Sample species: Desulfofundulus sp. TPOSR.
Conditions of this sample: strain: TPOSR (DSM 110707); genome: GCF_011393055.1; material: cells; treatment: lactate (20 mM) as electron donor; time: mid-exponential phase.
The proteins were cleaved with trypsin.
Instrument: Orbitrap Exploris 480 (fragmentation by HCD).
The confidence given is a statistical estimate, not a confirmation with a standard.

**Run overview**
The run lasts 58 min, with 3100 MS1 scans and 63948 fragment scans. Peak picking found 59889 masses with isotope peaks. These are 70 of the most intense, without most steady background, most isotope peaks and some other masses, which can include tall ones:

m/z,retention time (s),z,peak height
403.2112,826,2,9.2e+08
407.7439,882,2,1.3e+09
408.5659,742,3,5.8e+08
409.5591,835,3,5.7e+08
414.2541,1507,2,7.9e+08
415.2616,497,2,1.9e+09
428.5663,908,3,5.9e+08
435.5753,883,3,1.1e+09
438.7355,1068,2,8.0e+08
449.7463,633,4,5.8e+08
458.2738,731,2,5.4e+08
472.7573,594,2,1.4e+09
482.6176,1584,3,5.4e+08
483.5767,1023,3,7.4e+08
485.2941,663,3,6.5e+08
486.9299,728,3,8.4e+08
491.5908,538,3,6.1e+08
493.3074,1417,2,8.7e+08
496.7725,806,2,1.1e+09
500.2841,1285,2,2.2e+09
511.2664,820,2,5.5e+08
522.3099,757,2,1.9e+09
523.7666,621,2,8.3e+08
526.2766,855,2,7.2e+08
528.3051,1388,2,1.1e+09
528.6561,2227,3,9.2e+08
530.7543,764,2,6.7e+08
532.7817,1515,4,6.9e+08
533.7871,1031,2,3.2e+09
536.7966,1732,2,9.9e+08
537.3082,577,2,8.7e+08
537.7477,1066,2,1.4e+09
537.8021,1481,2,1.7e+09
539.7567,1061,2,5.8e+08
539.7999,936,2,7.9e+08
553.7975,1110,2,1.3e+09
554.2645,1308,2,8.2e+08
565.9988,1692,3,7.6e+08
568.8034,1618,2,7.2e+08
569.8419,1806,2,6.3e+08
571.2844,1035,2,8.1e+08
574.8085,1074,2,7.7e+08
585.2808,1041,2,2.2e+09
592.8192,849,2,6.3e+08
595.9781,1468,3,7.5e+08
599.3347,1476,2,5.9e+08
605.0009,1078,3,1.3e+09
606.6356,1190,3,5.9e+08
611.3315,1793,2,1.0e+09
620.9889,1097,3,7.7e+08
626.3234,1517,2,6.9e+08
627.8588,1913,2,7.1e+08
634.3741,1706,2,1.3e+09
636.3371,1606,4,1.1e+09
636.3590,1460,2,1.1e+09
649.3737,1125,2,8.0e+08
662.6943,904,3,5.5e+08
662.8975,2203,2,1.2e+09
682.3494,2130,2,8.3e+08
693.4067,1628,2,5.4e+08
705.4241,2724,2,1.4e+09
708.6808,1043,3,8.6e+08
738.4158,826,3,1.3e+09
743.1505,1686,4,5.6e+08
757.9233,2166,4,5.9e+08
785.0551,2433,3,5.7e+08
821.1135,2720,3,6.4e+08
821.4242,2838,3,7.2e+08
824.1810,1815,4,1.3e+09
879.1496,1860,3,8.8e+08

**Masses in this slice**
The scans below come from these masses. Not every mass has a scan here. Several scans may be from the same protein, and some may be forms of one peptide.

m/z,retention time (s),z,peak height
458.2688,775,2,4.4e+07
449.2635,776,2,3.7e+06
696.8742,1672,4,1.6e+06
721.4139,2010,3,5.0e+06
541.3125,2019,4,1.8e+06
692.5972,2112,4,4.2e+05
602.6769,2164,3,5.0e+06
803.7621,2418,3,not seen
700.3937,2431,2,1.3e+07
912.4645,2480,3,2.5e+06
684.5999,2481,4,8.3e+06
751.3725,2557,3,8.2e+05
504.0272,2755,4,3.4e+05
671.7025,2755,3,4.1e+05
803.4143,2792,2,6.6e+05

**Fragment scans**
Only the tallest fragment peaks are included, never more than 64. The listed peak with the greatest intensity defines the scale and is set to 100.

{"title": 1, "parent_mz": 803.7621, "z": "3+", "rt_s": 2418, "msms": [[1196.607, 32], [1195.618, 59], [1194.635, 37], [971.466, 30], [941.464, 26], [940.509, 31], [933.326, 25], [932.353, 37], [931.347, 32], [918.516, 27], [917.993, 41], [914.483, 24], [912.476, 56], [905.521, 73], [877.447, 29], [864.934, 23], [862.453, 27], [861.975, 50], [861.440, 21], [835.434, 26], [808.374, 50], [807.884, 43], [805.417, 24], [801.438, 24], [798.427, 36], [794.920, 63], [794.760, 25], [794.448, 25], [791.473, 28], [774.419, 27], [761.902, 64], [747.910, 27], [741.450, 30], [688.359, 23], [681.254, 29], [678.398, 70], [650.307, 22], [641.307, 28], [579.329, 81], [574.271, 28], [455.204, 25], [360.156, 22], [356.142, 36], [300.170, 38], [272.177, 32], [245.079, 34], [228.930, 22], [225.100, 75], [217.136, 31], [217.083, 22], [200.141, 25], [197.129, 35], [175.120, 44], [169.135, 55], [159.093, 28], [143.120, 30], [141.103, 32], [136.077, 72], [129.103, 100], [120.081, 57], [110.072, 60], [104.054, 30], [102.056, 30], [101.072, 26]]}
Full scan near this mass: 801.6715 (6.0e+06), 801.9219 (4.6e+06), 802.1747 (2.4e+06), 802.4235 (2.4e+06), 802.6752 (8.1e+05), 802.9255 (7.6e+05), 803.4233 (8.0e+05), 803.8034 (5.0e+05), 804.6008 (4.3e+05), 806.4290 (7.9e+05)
Putative IDs: no confident match
Seems to contain ions of: SHMVM(+15.99)PHGIHATISDLVTQAHVGMDNDPVNLVFSAVR/5 at m/z 803.20, with 175.120 = y1, 225.100 = b2, 356.142 = b3, 455.204 = b4, 579.329 = y5, 678.398 = y6, 791.473 = y7, 905.521 = y8

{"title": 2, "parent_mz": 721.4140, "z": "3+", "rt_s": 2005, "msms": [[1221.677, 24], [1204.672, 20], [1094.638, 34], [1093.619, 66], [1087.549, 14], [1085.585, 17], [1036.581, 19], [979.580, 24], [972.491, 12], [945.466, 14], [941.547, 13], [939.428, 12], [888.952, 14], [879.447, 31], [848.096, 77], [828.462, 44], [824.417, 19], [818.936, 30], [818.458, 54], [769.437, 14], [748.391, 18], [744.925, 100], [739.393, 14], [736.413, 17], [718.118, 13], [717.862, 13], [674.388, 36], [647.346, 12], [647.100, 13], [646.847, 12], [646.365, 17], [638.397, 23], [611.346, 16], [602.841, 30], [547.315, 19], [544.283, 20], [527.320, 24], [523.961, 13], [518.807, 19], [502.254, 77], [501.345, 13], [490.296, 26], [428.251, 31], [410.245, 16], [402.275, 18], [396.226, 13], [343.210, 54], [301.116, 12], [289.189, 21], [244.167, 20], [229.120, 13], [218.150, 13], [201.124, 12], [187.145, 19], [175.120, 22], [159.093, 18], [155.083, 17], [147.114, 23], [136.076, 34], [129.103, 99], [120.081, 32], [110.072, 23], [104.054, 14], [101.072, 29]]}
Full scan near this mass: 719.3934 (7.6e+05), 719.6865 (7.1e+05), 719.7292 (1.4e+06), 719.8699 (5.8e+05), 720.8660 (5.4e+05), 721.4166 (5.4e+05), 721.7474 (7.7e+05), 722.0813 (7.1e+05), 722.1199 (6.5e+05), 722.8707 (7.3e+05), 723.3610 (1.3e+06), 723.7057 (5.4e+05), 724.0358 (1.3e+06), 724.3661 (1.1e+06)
Putative IDs:
* IDKAVFPGIQGGPLMHVIAAK (prob. 0.99)
What each peak is: 147.114 = y1, 218.150 = y2, 289.189 = y3, 402.275 = y4, 501.345 = y5, 638.397 = y6, 769.437 = y7, 979.580 = y9, 490.296 = y9²⁺, 518.807 = y10²⁺, 1093.619 = y11, 547.315 = y11²⁺, 1221.677 = y12, 611.346 = y12²⁺, 744.925 = y15²⁺, 818.458 = y16²⁺, 229.120 = b2, 428.251 = b4, 527.320 = b5, 674.388 = b6, 828.462 = b8, 941.547 = b9, 129.103 = y1-H2O, 1204.672 = y12-NH3, 602.841 = y12-NH3²⁺, 736.413 = y15-NH3²⁺, 410.245 = b4-H2O, 201.124 = a2, 155.083 = int. PG, 396.226 = int. PGIQ, 101.072 = imm. Q, 104.054 = imm. M, 110.072 = imm. H, 120.081 = imm. F

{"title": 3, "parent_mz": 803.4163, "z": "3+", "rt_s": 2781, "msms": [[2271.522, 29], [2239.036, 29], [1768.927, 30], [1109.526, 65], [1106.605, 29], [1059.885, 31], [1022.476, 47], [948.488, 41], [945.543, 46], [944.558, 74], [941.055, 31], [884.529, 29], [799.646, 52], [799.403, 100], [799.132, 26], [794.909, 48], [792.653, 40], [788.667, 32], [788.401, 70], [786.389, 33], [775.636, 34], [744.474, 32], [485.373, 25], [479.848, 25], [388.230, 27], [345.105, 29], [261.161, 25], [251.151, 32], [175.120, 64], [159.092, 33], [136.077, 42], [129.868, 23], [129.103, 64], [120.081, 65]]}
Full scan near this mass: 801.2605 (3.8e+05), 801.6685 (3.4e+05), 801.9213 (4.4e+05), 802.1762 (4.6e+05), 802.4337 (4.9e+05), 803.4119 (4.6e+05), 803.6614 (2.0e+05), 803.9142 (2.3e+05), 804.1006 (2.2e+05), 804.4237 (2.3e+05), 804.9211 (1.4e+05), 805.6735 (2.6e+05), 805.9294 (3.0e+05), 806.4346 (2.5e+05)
Putative IDs: no reliable match

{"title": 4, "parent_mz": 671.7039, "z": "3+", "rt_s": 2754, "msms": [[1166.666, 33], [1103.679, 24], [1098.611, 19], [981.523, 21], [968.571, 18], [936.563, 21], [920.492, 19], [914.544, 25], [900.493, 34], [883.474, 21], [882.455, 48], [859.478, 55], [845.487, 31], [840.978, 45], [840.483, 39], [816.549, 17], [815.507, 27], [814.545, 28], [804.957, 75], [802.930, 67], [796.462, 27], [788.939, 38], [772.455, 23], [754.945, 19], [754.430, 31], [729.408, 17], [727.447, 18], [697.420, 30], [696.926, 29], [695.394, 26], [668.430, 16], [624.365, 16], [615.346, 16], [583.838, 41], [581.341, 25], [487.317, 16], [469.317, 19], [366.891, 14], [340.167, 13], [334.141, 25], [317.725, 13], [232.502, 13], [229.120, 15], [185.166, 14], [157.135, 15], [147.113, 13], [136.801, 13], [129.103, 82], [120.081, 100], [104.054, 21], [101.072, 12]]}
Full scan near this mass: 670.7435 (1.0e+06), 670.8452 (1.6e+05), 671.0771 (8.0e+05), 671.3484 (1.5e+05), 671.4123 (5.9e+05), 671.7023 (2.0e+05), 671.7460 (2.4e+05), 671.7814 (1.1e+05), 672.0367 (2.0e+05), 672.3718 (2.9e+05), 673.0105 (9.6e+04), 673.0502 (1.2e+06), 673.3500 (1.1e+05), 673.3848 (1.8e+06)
Putative IDs:
* ADFATDLITEIKAHALGAR (prob. 0.90)
What each peak is: 624.365 = y6, 695.394 = y7, 936.563 = y9, 1166.666 = y11, 583.838 = y11²⁺, 696.926 = y13²⁺, 754.430 = y14²⁺, 804.957 = y15²⁺, 840.483 = y16²⁺, 334.141 = b3, 120.081 = imm. F, 840.978 = y16²⁺ M+1

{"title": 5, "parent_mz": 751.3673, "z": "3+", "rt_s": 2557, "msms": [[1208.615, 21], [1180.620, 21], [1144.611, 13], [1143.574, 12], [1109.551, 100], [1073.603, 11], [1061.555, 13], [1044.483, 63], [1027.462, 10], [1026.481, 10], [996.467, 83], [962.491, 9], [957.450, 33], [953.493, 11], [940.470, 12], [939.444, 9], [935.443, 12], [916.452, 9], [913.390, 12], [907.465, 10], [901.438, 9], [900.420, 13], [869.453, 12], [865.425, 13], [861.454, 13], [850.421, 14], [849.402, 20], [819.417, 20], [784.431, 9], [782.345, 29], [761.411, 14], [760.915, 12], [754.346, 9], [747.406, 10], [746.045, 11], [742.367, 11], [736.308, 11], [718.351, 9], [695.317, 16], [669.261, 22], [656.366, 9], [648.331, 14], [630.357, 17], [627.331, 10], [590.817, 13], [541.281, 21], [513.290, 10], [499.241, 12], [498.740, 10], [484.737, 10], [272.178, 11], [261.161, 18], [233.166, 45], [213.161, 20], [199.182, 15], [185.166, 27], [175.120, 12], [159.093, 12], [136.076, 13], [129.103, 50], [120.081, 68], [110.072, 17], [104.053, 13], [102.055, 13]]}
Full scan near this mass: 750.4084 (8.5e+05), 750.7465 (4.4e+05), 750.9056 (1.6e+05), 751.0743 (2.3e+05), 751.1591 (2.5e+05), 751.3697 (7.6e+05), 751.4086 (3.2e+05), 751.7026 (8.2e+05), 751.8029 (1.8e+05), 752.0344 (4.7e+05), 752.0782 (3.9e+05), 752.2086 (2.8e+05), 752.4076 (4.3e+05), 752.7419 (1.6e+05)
Putative IDs:
* FLMDRGFELVSGGTDNHLML (prob. 0.90)
What each peak is: 513.290 = y4, 627.331 = y5, 742.367 = y6, 957.450 = y9, 1044.483 = y10, 261.161 = b2, 996.467 = b8, 498.740 = b8²⁺, 1109.551 = b9, 1208.615 = b10, 648.331 = b11²⁺, 939.444 = y9-H2O, 1026.481 = y10-H2O, 1027.462 = y10-NH3, 233.166 = a2, 1180.620 = a10, 185.166 = int. LV-CO, 213.161 = int. LV, 102.055 = imm. E, 104.053 = imm. M, 110.072 = imm. H, 120.081 = imm. F, 499.241 = b8²⁺ M+1

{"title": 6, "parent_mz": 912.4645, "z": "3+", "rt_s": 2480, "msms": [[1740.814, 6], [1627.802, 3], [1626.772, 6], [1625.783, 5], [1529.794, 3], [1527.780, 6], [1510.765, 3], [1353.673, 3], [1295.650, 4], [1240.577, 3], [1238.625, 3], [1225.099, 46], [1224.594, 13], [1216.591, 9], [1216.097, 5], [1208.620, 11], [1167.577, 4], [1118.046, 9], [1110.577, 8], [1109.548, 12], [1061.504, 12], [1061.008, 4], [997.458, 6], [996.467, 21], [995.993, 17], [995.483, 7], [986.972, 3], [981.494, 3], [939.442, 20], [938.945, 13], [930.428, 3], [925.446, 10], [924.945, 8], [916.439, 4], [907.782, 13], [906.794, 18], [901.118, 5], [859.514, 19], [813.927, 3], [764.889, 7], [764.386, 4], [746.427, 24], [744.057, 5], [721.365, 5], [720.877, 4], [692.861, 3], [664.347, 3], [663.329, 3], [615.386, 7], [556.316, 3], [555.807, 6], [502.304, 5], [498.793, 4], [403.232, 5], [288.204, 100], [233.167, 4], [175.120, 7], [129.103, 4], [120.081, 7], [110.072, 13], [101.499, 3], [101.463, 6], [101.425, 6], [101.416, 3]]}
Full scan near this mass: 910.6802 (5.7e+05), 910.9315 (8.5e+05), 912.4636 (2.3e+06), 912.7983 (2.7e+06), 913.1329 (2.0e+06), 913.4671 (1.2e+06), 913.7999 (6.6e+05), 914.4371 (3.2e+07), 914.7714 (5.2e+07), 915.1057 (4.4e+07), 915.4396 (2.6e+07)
Against scan 5, this peptide measures about 483.29 Da heavier. Shared peaks include that scan's b8, b9 and b10. Shifted by that mass: scan 5's y10 to 1527.780 (y14 here).
Putative IDs:
* FLMDRGFELVSGGTDNHLMLVDLR (prob. 0.99)
What each peak is: 175.120 = y1, 288.204 = y2, 403.232 = y3, 502.304 = y4, 615.386 = y5, 746.427 = y6, 859.514 = y7, 498.793 = y8²⁺, 555.807 = y9²⁺, 720.877 = y13²⁺, 1527.780 = y14, 764.386 = y14²⁺, 813.927 = y15²⁺, 663.329 = b5, 996.467 = b8, 1109.548 = b9, 1208.620 = b10, 1295.650 = b11, 1510.765 = b14, 1625.783 = b15, 938.945 = b17²⁺, 995.483 = b18²⁺, 1061.008 = b19²⁺, 1224.594 = b22²⁺, 930.428 = b17-NH3²⁺, 986.972 = b18-NH3²⁺, 1216.097 = b22-NH3²⁺, 233.167 = a2, 906.794 = prec-NH3³⁺, 110.072 = imm. H, 120.081 = imm. F, 764.889 = y14²⁺ M+1, 939.442 = b17²⁺ M+1, 1216.591 = b22-NH3²⁺ M+1

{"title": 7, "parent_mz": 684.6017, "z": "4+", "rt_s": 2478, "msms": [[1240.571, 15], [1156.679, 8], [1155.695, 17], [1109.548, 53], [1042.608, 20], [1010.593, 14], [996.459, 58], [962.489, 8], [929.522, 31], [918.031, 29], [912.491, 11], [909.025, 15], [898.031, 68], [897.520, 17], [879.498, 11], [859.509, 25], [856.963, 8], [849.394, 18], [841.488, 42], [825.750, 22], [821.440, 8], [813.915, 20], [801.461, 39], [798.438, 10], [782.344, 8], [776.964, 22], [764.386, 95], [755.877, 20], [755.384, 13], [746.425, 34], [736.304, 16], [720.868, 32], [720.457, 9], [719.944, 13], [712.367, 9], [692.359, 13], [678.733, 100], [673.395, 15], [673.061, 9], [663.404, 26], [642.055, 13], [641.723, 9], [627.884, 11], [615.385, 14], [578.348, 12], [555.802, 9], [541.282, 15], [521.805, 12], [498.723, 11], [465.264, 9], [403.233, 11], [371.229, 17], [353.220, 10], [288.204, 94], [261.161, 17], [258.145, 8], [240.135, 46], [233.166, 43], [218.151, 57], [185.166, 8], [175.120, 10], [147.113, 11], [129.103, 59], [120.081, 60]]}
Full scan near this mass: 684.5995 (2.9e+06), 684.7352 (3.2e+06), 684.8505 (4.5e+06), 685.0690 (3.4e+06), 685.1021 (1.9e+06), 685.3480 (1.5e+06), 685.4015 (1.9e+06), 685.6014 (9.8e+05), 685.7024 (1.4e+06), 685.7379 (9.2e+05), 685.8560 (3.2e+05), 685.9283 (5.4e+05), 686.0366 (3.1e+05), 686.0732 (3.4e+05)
The same neutral mass as scan 6, at another charge and at about the same time. Recurring here: that scan's y2, y3, y5, y6, y7, y13²⁺, y14²⁺ and y15²⁺.
Putative IDs:
* FLMDRGFELVSGGTDNHLMLVDLR (prob. 0.98)
What each peak is: 175.120 = y1, 288.204 = y2, 403.233 = y3, 615.385 = y5, 746.425 = y6, 859.509 = y7, 692.359 = y12²⁺, 720.868 = y13²⁺, 764.386 = y14²⁺, 813.915 = y15²⁺, 825.750 = y22³⁺, 261.161 = b2, 996.459 = b8, 1109.548 = b9, 755.877 = b14²⁺, 755.384 = y14-H2O²⁺, 233.166 = a2, 120.081 = imm. F
Likely co-fragmented peptide: EKLENLAVLLQGALRADAK/3 at m/z 684.74, with 147.113 = y1, 218.151 = y2, 258.145 = b2, 371.229 = b3, 798.438 = b7, 801.461 = y8, 929.522 = y9, 1010.593 = b9, 1042.608 = y10, 1155.695 = y11

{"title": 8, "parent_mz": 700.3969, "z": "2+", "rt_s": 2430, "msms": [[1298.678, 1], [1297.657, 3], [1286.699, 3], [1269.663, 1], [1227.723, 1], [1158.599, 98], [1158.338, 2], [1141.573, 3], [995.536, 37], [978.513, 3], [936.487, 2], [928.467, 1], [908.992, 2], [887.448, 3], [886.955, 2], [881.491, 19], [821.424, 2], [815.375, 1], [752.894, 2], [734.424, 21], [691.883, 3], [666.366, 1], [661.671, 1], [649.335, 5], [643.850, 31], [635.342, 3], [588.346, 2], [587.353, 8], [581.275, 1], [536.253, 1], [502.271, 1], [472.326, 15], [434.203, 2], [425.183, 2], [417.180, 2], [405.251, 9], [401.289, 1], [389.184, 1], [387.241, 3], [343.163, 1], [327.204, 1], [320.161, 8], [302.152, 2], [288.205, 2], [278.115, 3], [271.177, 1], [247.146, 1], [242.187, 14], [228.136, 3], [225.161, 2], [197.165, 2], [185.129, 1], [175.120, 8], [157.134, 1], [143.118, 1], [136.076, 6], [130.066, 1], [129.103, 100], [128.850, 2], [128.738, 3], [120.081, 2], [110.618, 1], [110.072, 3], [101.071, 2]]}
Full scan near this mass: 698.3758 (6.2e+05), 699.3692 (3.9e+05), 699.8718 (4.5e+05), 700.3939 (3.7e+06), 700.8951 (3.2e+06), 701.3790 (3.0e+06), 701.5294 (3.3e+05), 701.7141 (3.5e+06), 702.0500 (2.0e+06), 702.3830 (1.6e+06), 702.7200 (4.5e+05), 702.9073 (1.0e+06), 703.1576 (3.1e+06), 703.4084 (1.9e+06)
Putative IDs:
* IKYNFFDALLR (prob. 0.99)
What each peak is: 175.120 = y1, 288.205 = y2, 401.289 = y3, 472.326 = y4, 587.353 = y5, 734.424 = y6, 881.491 = y7, 995.536 = y8, 1158.599 = y9, 1286.699 = y10, 643.850 = y10²⁺, 242.187 = b2, 405.251 = b3, 666.366 = b5, 928.467 = b7, 271.177 = y2-NH3, 978.513 = y8-NH3, 1141.573 = y9-NH3, 1269.663 = y10-NH3, 635.342 = y10-NH3²⁺, 225.161 = b2-NH3, 387.241 = b3-H2O, 502.271 = b4-NH3, 649.335 = b5-NH3, 691.883 = prec-NH3²⁺, 157.134 = int. AL-CO, 185.129 = int. AL, 278.115 = int. YN, 425.183 = int. YNF, 120.081 = imm. F, 136.076 = imm. Y

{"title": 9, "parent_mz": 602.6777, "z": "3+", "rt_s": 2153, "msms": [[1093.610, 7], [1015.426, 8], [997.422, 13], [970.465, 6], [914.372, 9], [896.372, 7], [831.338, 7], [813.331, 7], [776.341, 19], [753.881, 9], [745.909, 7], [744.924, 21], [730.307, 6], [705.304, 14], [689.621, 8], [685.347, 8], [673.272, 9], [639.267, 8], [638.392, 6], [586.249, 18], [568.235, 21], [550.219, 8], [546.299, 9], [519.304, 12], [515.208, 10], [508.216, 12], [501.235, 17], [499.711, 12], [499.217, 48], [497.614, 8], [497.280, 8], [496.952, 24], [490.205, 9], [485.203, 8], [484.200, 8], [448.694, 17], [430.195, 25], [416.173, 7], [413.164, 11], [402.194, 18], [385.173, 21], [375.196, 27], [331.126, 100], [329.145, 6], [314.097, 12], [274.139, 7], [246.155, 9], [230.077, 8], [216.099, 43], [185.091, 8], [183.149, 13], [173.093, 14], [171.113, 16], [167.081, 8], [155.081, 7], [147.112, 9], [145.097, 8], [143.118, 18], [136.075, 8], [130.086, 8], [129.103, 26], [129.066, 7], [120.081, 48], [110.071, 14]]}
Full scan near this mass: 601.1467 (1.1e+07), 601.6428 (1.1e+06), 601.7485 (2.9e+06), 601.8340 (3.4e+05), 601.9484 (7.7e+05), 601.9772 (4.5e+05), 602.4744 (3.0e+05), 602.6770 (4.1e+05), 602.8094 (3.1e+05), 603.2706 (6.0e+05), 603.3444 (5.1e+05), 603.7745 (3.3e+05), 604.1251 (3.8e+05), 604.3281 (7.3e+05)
Relative to scan 2, this peptide measures about 356.21 Da lighter. The peaks in common include that scan's y1, y6, y11 and y15²⁺. Moved by the same mass: that scan's b5 to 171.113 (b2 here).
Putative IDs:
* AVFPGIQGGPLMHVIAAK (prob. 0.90)
What each peak is: 147.112 = y1, 145.097 = y3²⁺, 638.392 = y6, 1093.610 = y11, 744.924 = y15²⁺, 496.952 = y15³⁺, 171.113 = b2, 129.103 = y1-H2O, 130.086 = y1-NH3, 143.118 = a2, 110.071 = imm. H, 120.081 = imm. F

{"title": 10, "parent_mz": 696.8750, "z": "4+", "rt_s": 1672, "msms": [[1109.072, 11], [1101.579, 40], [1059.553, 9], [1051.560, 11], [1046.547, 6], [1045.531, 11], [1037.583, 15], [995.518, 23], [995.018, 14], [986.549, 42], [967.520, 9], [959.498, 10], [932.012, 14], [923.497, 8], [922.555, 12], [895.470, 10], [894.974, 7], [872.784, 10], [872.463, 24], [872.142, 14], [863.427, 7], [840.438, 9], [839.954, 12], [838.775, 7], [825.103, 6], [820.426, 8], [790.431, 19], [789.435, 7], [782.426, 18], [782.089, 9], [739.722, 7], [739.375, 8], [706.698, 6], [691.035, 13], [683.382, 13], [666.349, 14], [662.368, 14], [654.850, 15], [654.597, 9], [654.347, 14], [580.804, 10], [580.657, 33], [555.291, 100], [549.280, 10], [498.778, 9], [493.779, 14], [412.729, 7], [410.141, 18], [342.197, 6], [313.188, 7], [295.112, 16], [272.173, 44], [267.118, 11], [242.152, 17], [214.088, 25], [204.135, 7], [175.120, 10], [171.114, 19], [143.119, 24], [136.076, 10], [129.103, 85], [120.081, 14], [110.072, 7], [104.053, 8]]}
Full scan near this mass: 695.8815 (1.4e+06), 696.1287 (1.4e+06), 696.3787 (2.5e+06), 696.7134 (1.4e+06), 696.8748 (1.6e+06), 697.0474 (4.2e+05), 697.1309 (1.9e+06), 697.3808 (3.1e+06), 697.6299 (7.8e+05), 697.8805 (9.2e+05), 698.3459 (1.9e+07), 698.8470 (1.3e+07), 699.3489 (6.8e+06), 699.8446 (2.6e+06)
Putative IDs: not identified

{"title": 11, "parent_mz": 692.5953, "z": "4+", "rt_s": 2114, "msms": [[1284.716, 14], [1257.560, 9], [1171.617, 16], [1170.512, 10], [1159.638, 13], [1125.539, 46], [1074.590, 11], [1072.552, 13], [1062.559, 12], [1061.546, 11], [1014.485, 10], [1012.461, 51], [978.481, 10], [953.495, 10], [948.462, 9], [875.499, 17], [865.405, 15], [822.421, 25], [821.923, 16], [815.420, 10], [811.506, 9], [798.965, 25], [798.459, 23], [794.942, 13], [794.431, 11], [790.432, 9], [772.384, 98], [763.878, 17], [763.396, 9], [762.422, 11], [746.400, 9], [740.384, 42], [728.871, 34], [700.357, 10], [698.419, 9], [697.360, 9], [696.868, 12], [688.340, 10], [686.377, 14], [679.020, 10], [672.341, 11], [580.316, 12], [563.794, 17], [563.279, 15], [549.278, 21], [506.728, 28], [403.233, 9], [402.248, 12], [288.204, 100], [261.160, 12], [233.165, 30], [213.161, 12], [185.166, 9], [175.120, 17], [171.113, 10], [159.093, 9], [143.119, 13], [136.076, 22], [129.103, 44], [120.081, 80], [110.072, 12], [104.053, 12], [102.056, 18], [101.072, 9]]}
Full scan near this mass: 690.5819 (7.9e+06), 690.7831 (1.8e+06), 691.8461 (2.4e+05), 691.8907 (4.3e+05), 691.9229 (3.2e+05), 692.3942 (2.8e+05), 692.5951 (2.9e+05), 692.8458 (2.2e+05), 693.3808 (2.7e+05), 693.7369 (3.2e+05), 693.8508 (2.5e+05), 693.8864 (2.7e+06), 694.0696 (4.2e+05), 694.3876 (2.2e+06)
Against scan 7, the neutral mass is about 31.97 Da heavier. The peaks in common include that scan's b2, y1, y2 and y3.
Putative IDs:
* FLM(+15.99)DRGFELVSGGTDNHLM(+15.99)LVDLR (prob. 0.99)
What each peak is: 175.120 = y1, 288.204 = y2, 403.233 = y3, 762.422 = y6, 875.499 = y7, 700.357 = y12²⁺, 728.871 = y13²⁺, 772.384 = y14²⁺, 821.923 = y15²⁺, 261.160 = b2, 1012.461 = b8, 506.728 = b8²⁺, 1125.539 = b9, 563.279 = b9²⁺, 763.878 = b14²⁺, 698.419 = y6-CH4SO, 811.506 = y7-CH4SO, 696.868 = y13-CH4SO²⁺, 740.384 = y14-CH4SO²⁺, 865.405 = b7-H2O, 948.462 = b8-CH4SO, 1061.546 = b9-CH4SO, 233.165 = a2, 688.340 = prec-NH3⁴⁺, 185.166 = int. LV-CO, 213.161 = int. LV, 102.056 = imm. E, 104.053 = imm. M, 110.072 = imm. H, 120.081 = imm. F, 822.421 = y15²⁺ M+1

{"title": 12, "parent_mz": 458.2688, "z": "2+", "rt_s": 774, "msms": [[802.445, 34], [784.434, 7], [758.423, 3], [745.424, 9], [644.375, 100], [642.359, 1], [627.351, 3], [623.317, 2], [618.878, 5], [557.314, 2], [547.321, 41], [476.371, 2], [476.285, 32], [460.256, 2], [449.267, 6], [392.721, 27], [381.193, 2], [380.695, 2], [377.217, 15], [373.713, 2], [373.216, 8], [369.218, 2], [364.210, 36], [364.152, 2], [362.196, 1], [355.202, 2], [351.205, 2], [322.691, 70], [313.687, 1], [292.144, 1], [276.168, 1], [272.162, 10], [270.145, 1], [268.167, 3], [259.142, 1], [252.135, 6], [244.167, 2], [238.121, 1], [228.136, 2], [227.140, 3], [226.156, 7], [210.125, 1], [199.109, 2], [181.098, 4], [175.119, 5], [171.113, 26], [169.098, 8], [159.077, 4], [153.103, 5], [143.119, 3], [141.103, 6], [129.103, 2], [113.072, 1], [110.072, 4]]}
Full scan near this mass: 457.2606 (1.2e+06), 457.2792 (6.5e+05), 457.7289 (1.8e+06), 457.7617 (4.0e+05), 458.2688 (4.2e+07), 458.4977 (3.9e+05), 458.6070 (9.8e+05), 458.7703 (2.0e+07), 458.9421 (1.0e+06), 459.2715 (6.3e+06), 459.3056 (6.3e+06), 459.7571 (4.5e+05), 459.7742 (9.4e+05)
Putative IDs:
* IGTPAVTTR (prob. 0.99)
What each peak is: 175.119 = y1, 276.168 = y2, 377.217 = y3, 476.285 = y4, 547.321 = y5, 644.375 = y6, 322.691 = y6²⁺, 745.424 = y7, 373.216 = y7²⁺, 802.445 = y8, 171.113 = b2, 272.162 = b3, 369.218 = b4, 259.142 = y2-NH3, 627.351 = y6-NH3, 313.687 = y6-H2O²⁺, 364.210 = y7-H2O²⁺, 784.434 = y8-H2O, 392.721 = y8-H2O²⁺, 153.103 = b2-H2O, 351.205 = b4-H2O, 143.119 = a2, 244.167 = a3, 449.267 = prec-H2O²⁺, 141.103 = int. PA-CO, 159.077 = int. GT, 169.098 = int. PA, 181.098 = int. TP-H2O, 199.109 = int. TP, 252.135 = int. TPA-H2O, 268.167 = int. PAV, 270.145 = int. TPA

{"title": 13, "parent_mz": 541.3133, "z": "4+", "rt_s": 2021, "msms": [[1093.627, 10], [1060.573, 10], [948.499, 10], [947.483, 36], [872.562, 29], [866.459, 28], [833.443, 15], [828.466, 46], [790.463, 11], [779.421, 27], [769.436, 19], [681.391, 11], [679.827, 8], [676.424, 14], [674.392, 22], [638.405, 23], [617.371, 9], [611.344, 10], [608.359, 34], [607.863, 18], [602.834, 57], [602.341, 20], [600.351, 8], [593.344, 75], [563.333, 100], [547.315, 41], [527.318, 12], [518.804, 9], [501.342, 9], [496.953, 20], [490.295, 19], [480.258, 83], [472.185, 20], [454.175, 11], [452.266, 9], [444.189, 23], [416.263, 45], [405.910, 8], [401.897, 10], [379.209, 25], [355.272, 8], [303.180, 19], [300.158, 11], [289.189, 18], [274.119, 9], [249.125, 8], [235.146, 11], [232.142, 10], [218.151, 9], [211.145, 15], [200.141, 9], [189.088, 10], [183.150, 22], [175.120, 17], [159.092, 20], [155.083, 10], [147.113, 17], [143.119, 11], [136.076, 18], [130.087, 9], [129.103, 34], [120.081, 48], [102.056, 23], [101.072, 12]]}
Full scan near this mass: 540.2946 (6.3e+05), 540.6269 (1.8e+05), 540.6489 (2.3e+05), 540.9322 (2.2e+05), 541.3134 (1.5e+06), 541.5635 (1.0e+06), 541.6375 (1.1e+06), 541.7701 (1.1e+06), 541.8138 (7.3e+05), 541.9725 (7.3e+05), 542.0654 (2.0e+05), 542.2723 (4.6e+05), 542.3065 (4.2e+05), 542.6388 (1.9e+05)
The same neutral mass as scan 2, in a different charge state and at about the same time. Recurring here: scan 2's y5, y6, y7, y9²⁺, y10²⁺, y11, y11²⁺ and y12²⁺.
Putative IDs:
* IDKAVFPGIQGGPLMHVIAAK (prob. 0.99)
What each peak is: 147.113 = y1, 218.151 = y2, 289.189 = y3, 501.342 = y5, 638.405 = y6, 769.436 = y7, 490.295 = y9²⁺, 518.804 = y10²⁺, 1093.627 = y11, 547.315 = y11²⁺, 611.344 = y12²⁺, 496.953 = y15³⁺, 527.318 = b5, 674.392 = b6, 828.466 = b8, 129.103 = y1-H2O, 130.087 = y1-NH3, 200.141 = y2-H2O, 602.834 = y12-NH3²⁺, 101.072 = imm. Q, 120.081 = imm. F

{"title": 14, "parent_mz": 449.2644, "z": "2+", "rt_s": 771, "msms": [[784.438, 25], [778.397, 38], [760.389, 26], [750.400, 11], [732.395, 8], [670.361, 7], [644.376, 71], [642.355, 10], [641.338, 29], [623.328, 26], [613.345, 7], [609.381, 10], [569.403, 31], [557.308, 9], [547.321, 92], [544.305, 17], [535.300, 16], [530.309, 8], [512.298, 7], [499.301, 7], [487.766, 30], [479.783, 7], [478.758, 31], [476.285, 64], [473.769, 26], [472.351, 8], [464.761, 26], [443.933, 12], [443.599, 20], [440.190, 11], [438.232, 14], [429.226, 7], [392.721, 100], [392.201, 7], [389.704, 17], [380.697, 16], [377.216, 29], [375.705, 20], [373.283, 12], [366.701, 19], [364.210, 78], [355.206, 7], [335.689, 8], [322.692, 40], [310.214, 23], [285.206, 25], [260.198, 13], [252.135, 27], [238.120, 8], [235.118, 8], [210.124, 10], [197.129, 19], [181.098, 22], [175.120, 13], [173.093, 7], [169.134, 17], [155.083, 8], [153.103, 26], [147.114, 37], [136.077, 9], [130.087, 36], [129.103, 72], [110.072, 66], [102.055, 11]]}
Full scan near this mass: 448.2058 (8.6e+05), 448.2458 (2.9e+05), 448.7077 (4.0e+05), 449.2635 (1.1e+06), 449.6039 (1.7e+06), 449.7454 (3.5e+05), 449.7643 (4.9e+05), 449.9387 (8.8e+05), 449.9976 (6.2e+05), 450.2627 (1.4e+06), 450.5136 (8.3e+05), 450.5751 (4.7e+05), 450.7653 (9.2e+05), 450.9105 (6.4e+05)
Compared with scan 12, the neutral mass is about 18.01 Da lighter. Recurring here: that scan's y1, y3, y4, y5, y6 and y6²⁺. Moved by the same mass, divided by the ion's charge: scan 12's y7²⁺ to 364.210, y8 to 784.438.
Putative IDs:
* IGT(-18.01)PAVTTR (prob. 0.80)
What each peak is: 175.120 = y1, 377.216 = y3, 476.285 = y4, 547.321 = y5, 644.376 = y6, 322.692 = y6²⁺, 364.210 = y7²⁺, 784.438 = y8, 392.721 = y8²⁺, 355.206 = y7-H2O²⁺, 153.103 = b2-H2O, 238.120 = int. GT(-18.01)P, 252.135 = int. T(-18.01)PA

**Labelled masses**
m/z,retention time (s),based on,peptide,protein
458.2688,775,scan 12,IGTPAVTTR,glyA
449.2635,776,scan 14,IGT(-18.01)PAVTTR (uncertain),"glyA, if the peptide is right"
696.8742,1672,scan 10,no label,-
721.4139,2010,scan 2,IDKAVFPGIQGGPLMHVIAAK,glyA
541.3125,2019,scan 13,IDKAVFPGIQGGPLMHVIAAK,glyA
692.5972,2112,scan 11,FLM(+15.99)DRGFELVSGGTDNHLM(+15.99)LVDLR,glyA
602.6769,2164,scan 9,AVFPGIQGGPLMHVIAAK,glyA
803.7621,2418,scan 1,no label,-
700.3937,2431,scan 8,IKYNFFDALLR,"Amino acid/amide ABC transporter ATP-binding protein 1, HAAT family (A0A1M6DJ54)"
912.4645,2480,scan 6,FLMDRGFELVSGGTDNHLMLVDLR,glyA
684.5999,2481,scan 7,FLMDRGFELVSGGTDNHLMLVDLR,glyA
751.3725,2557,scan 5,FLMDRGFELVSGGTDNHLML,glyA
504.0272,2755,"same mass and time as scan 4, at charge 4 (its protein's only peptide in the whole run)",ADFATDLITEIKAHALGAR,"CoA-substrate-specific enzyme activase, putative (A0A1M6LXD2) (rests on one peptide)"
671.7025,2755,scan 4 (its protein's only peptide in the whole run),ADFATDLITEIKAHALGAR,"CoA-substrate-specific enzyme activase, putative (A0A1M6LXD2) (rests on one peptide)"
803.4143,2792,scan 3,no label,-

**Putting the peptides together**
- Scans 2, 5, 6, 7, 9, 11, 12 and 13: 5 peptides of Serine hydroxymethyltransferase (glyA, A0A1M6HMU9, Desulfofundulus thermosubterraneus). These scans cover residues 249-269, 298-321 and 361-369 of its 413 residues. Scan 14 may belong here too.